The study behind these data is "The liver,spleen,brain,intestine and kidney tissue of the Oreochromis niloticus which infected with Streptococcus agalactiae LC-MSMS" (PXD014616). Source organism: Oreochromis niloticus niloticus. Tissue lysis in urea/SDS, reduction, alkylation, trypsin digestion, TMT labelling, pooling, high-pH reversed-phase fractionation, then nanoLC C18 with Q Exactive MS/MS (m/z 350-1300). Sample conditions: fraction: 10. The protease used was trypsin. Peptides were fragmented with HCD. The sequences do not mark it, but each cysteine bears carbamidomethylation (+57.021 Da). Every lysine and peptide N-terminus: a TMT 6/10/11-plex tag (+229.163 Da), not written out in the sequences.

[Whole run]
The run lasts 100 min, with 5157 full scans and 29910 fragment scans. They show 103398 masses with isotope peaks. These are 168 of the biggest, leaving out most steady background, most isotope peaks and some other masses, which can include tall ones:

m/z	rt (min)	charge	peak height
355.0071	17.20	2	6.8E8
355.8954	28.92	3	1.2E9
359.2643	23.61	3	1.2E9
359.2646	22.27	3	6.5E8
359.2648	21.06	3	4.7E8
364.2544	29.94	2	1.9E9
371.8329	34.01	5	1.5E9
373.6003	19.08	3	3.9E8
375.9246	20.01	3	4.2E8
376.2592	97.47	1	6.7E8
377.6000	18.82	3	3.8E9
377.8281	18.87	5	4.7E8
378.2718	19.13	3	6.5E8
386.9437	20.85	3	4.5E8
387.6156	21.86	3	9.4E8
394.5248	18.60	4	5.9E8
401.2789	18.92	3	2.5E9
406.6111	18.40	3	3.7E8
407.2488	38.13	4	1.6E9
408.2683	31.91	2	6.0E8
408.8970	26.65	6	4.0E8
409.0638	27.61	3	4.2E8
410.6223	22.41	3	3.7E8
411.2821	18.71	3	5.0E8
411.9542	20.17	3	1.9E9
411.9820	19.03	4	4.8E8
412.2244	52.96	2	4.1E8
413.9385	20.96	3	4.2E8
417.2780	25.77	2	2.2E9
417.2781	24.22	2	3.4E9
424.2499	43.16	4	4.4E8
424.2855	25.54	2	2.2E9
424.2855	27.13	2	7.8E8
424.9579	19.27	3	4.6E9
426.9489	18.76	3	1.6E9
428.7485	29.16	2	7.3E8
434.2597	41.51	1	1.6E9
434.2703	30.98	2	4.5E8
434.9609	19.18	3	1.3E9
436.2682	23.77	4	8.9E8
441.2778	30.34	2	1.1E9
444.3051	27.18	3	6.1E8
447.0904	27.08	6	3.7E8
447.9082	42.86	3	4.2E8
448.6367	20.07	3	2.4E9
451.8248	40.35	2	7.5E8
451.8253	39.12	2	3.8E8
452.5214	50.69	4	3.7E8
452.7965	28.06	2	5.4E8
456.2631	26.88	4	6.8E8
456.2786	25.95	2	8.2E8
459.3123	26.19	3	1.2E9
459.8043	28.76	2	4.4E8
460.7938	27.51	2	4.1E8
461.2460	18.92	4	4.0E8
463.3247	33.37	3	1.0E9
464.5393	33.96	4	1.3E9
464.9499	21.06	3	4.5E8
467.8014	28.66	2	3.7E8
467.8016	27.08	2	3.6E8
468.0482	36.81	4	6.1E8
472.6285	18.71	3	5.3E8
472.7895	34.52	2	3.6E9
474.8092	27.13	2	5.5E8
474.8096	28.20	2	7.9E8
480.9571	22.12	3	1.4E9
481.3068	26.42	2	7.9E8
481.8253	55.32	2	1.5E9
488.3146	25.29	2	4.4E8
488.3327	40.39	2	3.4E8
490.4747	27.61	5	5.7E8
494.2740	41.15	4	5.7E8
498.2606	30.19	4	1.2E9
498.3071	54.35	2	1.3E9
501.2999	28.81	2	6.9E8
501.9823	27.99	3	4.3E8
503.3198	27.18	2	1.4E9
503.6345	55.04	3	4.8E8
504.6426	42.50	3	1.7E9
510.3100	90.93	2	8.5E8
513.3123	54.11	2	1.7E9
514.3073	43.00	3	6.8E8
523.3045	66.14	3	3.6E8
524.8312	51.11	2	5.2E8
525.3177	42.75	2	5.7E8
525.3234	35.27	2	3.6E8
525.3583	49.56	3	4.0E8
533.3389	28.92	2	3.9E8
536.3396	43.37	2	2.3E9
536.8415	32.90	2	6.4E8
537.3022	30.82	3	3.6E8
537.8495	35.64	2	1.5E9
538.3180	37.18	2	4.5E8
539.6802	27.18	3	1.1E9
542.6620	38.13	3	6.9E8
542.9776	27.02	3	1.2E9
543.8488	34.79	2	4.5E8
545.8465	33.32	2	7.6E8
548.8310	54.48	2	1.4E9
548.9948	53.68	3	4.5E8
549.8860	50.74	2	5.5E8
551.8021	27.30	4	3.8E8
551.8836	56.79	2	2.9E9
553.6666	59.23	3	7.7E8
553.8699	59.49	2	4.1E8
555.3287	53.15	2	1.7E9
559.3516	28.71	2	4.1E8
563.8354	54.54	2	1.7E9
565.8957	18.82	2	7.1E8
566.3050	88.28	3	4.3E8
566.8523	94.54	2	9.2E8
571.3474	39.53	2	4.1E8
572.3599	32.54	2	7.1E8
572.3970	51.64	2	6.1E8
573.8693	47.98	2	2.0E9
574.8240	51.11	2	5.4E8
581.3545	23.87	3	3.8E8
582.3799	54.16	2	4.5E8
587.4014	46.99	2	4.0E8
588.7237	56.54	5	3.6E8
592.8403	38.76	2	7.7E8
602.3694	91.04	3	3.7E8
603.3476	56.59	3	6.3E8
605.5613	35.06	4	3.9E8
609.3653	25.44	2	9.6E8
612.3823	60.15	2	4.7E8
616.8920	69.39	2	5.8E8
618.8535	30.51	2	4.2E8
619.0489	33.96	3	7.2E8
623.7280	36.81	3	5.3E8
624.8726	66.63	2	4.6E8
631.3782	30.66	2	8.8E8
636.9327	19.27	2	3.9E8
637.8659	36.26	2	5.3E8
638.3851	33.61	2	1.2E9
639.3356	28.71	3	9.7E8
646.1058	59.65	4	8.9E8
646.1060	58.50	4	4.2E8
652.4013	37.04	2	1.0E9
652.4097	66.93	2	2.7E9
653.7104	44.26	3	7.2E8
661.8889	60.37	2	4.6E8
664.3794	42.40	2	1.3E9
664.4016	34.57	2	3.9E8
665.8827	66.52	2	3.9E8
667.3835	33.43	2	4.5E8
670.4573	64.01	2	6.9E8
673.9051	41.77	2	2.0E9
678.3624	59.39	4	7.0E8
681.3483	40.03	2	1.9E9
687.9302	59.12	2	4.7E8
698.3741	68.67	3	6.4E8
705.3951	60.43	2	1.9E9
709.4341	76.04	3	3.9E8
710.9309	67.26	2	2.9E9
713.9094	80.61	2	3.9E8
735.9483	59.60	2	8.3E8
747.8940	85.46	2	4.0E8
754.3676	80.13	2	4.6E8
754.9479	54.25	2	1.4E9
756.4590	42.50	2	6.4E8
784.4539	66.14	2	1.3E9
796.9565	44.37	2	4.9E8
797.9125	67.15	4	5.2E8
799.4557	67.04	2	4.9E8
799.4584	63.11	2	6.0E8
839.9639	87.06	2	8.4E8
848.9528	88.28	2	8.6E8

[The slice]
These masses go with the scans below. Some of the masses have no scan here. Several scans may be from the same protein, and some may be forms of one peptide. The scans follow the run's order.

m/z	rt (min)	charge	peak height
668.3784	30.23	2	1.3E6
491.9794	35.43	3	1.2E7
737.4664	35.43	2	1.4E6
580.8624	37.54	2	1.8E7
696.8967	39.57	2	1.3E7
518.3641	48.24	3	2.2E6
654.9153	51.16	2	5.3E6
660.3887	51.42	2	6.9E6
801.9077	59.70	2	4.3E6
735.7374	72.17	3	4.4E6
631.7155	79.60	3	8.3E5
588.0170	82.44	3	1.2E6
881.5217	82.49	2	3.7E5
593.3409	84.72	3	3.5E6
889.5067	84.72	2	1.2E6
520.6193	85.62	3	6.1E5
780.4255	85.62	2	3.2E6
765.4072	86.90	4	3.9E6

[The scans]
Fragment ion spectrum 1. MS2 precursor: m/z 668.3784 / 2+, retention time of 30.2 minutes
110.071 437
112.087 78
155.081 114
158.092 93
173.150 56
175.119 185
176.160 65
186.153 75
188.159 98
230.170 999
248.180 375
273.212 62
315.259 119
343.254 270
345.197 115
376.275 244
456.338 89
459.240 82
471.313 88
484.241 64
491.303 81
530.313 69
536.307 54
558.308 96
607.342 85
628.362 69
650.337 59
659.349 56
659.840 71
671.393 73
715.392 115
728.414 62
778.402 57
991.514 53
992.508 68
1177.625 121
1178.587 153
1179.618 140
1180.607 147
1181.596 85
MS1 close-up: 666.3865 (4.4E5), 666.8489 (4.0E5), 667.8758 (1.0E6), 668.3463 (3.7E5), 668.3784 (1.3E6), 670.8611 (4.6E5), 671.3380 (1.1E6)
Peptide call: LQQEACK selected as M+1, probability 98%
Fragment matches:
230.170,cleaved tag
343.254,b1
376.275,y1
315.259,a1
471.313,b2
607.342,y3
992.508,y6
728.414,b4
536.307,y2

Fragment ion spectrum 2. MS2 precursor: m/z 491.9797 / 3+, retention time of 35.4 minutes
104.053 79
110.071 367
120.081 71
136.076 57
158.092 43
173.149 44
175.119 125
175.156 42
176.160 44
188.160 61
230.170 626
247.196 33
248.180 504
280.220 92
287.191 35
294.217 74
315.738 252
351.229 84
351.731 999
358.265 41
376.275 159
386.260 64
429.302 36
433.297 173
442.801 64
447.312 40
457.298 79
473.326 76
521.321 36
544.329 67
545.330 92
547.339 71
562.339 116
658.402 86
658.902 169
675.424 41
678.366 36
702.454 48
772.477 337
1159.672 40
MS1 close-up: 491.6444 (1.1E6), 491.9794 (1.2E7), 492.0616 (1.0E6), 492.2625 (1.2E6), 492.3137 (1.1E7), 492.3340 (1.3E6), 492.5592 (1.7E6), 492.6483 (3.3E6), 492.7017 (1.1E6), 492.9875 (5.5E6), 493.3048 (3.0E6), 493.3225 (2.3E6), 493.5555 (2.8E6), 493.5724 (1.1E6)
Peptide call: KDPLEGK, probability 99%
Fragment matches:
351.731,b2++
230.170,cleaved tag
772.477,y5
433.297,y2
376.275,y1
562.339,y3
658.402,y4-NH3
294.217,b1++
544.329,y3-H2O
702.454,b2
675.424,y4
358.265,y1-H2O
521.321,b5++

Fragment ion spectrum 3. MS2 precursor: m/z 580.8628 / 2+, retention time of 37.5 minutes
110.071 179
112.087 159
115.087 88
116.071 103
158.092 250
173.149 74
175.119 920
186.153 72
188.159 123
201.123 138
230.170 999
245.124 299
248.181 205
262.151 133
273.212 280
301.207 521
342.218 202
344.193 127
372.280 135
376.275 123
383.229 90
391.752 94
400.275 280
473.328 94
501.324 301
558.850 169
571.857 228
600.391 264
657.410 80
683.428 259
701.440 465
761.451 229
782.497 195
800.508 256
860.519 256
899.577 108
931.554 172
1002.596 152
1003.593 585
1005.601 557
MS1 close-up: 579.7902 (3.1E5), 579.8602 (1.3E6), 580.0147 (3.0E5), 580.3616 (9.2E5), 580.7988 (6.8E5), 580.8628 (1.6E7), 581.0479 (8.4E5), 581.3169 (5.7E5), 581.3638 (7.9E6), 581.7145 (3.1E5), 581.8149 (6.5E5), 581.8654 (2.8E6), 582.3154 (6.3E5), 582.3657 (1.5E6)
Peptide call: AVTVTVVSR, probability 99%
Fragment matches:
230.170,cleaved tag
175.119,y1
301.207,b1
701.440,b5
501.324,b3
245.124,y2-NH3
273.212,a1
400.275,b2
600.391,b4
683.428,b5-H2O
800.508,b6
860.519,y8
158.092,y1-NH3
761.451,y7
571.857,prec-H2O++
782.497,b6-H2O
112.087,immonium R-NH3
201.123,int(VT)
372.280,a2
262.151,y2
344.193,y3-NH3
899.577,b7
473.328,a3

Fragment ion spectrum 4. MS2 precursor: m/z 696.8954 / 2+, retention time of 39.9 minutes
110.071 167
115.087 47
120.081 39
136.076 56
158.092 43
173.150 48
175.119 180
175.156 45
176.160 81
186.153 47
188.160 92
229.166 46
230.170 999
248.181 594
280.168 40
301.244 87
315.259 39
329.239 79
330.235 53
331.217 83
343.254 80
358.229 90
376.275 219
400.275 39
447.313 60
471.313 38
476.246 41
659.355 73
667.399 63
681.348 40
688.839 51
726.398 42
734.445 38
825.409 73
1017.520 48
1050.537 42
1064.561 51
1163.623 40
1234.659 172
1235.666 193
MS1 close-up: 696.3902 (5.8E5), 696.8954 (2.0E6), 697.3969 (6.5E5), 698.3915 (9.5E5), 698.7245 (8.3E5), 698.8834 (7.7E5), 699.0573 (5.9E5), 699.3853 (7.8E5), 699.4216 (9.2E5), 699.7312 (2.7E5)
Peptide call: VCAGESLAK, probability 40% / LGPNDQYK, probability 15%
Another sequence also explains some of the peaks.
Fragment matches, taking the likeliest candidate:
230.170,cleaved tag
376.275,y1
301.244,a1
329.239,b1
447.313,y2
1064.561,y8
1017.520,b8

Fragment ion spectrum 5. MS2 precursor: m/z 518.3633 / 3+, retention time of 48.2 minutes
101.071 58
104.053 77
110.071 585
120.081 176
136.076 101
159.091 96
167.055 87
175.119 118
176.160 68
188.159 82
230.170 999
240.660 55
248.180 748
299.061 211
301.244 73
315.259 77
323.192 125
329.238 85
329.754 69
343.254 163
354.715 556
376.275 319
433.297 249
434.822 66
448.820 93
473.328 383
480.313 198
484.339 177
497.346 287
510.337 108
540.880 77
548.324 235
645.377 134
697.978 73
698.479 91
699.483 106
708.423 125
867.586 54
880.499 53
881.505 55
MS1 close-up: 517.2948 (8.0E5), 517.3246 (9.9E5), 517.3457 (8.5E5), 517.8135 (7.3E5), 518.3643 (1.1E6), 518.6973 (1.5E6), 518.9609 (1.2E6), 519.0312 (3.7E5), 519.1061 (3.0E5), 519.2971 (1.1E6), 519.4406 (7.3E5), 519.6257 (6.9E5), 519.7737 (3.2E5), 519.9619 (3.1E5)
Peptide call: IPKLGLPK, probability 70%
Fragment matches:
230.170,cleaved tag
473.328,y2
376.275,y1
484.339,b5++
343.254,b1
540.880,b6++
315.259,a1

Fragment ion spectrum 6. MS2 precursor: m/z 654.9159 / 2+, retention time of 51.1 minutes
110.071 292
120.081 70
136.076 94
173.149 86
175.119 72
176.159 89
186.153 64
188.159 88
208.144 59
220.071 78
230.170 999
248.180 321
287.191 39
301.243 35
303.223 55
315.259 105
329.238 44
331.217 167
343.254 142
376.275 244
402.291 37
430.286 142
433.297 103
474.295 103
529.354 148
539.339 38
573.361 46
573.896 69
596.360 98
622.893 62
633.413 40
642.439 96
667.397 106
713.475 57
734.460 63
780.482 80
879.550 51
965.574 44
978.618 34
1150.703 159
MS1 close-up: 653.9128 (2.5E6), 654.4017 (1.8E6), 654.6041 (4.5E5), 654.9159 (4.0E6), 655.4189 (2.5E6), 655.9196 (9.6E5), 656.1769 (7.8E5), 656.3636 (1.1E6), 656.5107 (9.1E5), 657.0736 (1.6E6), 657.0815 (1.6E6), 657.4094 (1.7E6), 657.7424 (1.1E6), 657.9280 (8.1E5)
Peptide call: TVVLAGYK, probability 99%
Fragment matches:
230.170,cleaved tag
376.275,y1
331.217,b1
529.354,b3
430.286,b2
667.397,y4
596.360,y3
642.439,b4
136.076,immonium Y
780.482,y5
713.475,b5
303.223,a1
879.550,y6
539.339,y2
402.291,a2
978.618,y7

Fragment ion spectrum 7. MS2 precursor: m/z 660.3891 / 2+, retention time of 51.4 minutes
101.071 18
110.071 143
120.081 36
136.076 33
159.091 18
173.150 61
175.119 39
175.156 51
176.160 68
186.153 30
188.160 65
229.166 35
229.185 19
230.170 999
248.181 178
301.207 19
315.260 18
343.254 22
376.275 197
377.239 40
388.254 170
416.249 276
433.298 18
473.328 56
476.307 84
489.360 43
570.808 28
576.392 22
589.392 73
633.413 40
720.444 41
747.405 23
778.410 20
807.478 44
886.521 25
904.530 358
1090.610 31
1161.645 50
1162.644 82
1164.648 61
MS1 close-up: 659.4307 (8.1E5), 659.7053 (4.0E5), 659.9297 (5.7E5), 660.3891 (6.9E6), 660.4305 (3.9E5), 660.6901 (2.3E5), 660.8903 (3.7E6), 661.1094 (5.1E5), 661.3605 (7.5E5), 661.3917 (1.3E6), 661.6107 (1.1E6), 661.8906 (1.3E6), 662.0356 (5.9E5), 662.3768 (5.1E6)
Peptide call: WPSSGSLK, probability 99%
Fragment matches:
230.170,cleaved tag
904.530,y7
416.249,b1
376.275,y1
388.254,a1
807.478,y6
489.360,y2
720.444,y5
633.413,y4
886.521,y7-H2O
576.392,y3
159.091,immonium W

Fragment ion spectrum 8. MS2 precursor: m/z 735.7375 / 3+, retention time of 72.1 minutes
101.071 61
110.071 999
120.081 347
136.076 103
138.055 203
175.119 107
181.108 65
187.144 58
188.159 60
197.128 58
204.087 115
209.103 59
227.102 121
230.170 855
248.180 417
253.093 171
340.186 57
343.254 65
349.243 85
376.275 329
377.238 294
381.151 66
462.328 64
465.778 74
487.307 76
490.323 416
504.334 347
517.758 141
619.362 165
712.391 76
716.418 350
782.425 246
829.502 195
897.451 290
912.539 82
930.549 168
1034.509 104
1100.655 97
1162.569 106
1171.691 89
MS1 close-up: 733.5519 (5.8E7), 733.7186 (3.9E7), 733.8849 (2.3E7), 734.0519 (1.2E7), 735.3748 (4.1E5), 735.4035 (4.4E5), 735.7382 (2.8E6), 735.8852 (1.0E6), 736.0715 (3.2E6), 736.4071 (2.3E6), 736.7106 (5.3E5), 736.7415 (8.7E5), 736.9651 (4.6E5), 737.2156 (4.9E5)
Peptide call: FLPEITIGAHDYDQK, probability 99%
Fragment matches:
110.071,immonium H
230.170,cleaved tag
490.323,b2
716.418,b4
120.081,immonium F
504.334,y2
376.275,y1
377.238,b1
897.451,y5
782.425,y4
829.502,b5
253.093,int(HD)
930.549,b6
619.362,y3
517.758,y6++
227.102,int(PE)
1162.569,y8
1034.509,y6
136.076,immonium Y
1100.655,b8
1171.691,b9
349.243,a1
912.539,b6-H2O
712.391,b11++
487.307,y2-NH3
381.151,int(GAHD)
181.108,int(AH-CO)
462.328,a2
101.071,immonium Q
209.103,int(AH)
340.186,int(LPE)

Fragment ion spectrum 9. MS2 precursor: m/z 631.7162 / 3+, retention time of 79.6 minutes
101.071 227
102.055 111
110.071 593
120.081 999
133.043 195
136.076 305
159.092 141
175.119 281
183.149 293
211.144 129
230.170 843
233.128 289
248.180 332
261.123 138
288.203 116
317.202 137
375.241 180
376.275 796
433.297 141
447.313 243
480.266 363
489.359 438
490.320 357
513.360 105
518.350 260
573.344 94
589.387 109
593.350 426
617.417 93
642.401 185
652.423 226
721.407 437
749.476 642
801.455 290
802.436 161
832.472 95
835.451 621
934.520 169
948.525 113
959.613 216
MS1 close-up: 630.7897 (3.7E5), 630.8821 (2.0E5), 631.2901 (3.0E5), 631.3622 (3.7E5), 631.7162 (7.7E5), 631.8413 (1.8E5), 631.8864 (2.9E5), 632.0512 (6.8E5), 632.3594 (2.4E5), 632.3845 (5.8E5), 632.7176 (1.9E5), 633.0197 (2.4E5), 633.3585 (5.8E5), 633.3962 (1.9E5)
Peptide call: SYLQNVPLPYLK, probability 99%
Fragment matches:
230.170,cleaved tag
376.275,y1
749.476,y4
835.451,b5
489.359,y2
721.407,b4
593.350,b3
480.266,b2
136.076,immonium Y
183.149,int(PL-CO)
233.128,int(PY-CO)
101.071,immonium Q
652.423,y3
959.613,y6
375.241,y4++
934.520,b6
261.123,int(PY)
317.202,b1
211.144,int(PL)

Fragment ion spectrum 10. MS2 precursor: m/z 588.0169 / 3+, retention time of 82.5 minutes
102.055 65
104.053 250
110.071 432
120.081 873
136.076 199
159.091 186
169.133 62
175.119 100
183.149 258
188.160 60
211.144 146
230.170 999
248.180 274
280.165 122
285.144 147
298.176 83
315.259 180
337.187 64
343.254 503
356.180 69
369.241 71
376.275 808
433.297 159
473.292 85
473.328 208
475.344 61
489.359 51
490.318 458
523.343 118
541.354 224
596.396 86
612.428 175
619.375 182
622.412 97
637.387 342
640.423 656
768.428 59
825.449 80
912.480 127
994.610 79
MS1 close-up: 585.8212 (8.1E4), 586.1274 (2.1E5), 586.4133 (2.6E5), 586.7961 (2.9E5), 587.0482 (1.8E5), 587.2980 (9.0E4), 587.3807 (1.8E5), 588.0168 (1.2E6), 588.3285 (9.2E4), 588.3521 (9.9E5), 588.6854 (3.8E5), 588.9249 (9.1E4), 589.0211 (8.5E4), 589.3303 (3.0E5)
Peptide call: LPTVPLSGMFNK, probability 99%
Fragment matches:
230.170,cleaved tag
120.081,immonium F
376.275,y1
640.423,b4
343.254,b1
490.318,y2
637.387,y3
183.149,int(PL-CO)
104.053,immonium M
541.354,b3
619.375,y3-H2O
315.259,a1
612.428,a4
211.144,int(PL)
912.480,y6
280.165,int(PTV-H2O)
523.343,b3-H2O
622.412,b4-H2O
473.292,y2-NH3
298.176,int(PTV)
825.449,y5
994.610,b8
768.428,y4

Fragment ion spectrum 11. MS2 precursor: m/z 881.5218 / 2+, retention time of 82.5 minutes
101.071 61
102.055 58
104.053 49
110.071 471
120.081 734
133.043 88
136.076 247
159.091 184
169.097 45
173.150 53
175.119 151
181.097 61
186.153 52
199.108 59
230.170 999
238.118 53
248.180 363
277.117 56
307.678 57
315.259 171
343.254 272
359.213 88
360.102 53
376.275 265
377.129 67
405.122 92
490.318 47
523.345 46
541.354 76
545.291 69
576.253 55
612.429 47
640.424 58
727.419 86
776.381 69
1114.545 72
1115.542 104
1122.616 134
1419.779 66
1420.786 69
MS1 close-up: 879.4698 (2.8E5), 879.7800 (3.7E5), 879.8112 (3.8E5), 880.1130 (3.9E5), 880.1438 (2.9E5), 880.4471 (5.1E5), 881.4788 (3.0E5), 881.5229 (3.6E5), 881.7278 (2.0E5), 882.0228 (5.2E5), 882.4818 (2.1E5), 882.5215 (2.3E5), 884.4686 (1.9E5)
The same neutral mass as scan 10, at another charge and at about the same time. The peaks in common include scan 10's b1, b3, b4, y1 and y2.
Peptide call: LPTVPLSGMFNK, probability 90%
Fragment matches:
230.170,cleaved tag
120.081,immonium F
343.254,b1
376.275,y1
315.259,a1
1122.616,y8
541.354,b3
1420.786,y11 isotope
1419.779,y11
640.424,b4
104.053,immonium M
490.318,y2
612.429,a4
523.345,b3-H2O

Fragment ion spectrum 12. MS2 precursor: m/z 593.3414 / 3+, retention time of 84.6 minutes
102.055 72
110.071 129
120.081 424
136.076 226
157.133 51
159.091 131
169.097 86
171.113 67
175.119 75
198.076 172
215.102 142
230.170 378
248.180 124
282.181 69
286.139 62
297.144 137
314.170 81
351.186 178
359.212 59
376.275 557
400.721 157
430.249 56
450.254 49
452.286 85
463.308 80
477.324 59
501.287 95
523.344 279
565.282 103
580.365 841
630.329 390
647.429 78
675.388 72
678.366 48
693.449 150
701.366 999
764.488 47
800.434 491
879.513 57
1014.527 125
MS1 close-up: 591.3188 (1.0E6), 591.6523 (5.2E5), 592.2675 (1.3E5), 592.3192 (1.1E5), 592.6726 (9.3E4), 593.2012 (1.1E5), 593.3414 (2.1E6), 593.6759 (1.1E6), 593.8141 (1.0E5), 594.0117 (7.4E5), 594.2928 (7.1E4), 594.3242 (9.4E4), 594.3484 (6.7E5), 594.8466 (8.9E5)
Peptide call: EAAEAVVDALGFK, probability 99%
Fragment matches:
701.366,b5
580.365,y3
376.275,y1
800.434,b6
120.081,immonium F
630.329,b4
230.170,cleaved tag
523.344,y2
693.449,y4
215.102,int(VD)
1014.527,b8
501.287,b3
314.170,int(VVD)
102.055,immonium E
171.113,int(AV)
286.139,int(VDA)
359.212,b1
879.513,y6
430.249,b2
764.488,y5

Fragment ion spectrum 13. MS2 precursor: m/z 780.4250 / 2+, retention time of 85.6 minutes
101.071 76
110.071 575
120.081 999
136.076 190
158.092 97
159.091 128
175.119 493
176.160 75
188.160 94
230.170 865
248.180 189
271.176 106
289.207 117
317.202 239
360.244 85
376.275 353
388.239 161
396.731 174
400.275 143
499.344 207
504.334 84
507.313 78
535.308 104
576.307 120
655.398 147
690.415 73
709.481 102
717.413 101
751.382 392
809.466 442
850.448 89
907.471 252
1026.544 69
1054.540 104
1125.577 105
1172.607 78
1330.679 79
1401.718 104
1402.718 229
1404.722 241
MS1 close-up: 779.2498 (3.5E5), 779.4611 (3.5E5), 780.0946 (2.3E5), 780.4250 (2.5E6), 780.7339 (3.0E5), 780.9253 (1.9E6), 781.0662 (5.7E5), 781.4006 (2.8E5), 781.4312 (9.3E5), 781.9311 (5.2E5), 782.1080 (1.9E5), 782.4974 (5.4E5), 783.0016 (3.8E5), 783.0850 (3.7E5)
Peptide call: SAFTDVGFAFLR, probability 99%
Fragment matches:
120.081,immonium F
230.170,cleaved tag
175.119,y1
809.466,y7
751.382,b5
907.471,b7
317.202,b1
388.239,b2
289.207,a1
271.176,y2-NH3
1125.577,b9
535.308,b3
1054.540,b8
158.092,y1-NH3
850.448,b6
360.244,a2
1172.607,y10
507.313,a3
1026.544,a8

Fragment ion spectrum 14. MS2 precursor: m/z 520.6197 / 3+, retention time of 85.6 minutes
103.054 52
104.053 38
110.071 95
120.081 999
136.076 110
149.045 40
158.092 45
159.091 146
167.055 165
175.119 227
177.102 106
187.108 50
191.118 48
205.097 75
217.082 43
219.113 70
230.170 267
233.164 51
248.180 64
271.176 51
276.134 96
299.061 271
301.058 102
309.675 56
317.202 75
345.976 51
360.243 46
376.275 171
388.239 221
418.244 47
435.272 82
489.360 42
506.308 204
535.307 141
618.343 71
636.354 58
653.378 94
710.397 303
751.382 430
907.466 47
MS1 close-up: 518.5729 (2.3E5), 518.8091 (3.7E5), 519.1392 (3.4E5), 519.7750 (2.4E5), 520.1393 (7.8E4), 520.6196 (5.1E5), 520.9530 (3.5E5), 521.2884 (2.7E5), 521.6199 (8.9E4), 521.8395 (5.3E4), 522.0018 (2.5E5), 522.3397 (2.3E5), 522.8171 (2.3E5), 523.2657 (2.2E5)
The same neutral mass as scan 13, in a different charge state and at about the same time. Recurring here: scan 13's b1, b2, b3, b5, b7 and y1.
Peptide call: SAFTDVGFAFLR, probability 99%
Fragment matches:
120.081,immonium F
751.382,b5
710.397,y6
230.170,cleaved tag
175.119,y1
388.239,b2
506.308,y4
535.307,b3
177.102,int(GF-CO)
276.134,int(GFA)
653.378,y5
435.272,y3
317.202,b1
205.097,int(GF)
618.343,b4-H2O
219.113,int(AF)
636.354,b4
271.176,y2-NH3
191.118,int(AF-CO)
907.466,b7
418.244,y3-NH3
360.243,a2
158.092,y1-NH3
217.082,int(TD)

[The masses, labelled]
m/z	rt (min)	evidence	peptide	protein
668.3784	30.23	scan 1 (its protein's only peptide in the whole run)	LQQEACK selected as M+1	GRK6 (rests on one peptide)
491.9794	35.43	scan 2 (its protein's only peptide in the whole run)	KDPLEGK	MLEC (rests on one peptide)
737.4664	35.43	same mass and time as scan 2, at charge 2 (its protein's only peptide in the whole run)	KDPLEGK	MLEC (rests on one peptide)
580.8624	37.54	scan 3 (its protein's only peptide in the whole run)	AVTVTVVSR	Granzyme K (A0A669AWP9) (rests on one peptide)
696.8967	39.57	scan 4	VCAGESLAK (only a guess)	Cytochrome P450 2K1 (A0A669DW27), if the peptide is right
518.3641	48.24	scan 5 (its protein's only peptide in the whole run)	IPKLGLPK (uncertain)	NCAN, if the peptide is right (rests on one peptide)
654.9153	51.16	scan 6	TVVLAGYK	Cytochrome P450 2K1 (A0A669DW27)
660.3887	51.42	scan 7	WPSSGSLK	si:dkey-10o6.2
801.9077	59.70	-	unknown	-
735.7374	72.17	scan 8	FLPEITIGAHDYDQK	NDUFA10
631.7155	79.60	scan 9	SYLQNVPLPYLK	NDUFA10
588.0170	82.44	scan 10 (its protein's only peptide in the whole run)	LPTVPLSGMFNK	UBFD1 (rests on one peptide)
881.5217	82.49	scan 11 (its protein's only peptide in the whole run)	LPTVPLSGMFNK	UBFD1 (rests on one peptide)
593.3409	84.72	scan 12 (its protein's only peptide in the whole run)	EAAEAVVDALGFK	GFUS (rests on one peptide)
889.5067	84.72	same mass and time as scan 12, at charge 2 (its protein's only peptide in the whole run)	EAAEAVVDALGFK	GFUS (rests on one peptide)
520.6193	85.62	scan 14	SAFTDVGFAFLR	si:dkey-10o6.2
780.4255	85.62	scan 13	SAFTDVGFAFLR	si:dkey-10o6.2
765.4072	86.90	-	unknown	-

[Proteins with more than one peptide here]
- Scans 7, 13 and 14: 2 peptides of Si:dkey-10o6.2 (si:dkey-10o6.2, I3KEQ2). These scans cover residues 32-43 and 117-124 of its 311 residues.
- Scans 8 and 9: 2 peptides of NADH dehydrogenase [ubiquinone] 1 alpha subcomplex subunit 10, mitochondrial (NDUFA10, A0A669BYP2). These scans cover residues 224-235 and 313-327 of its 399 residues.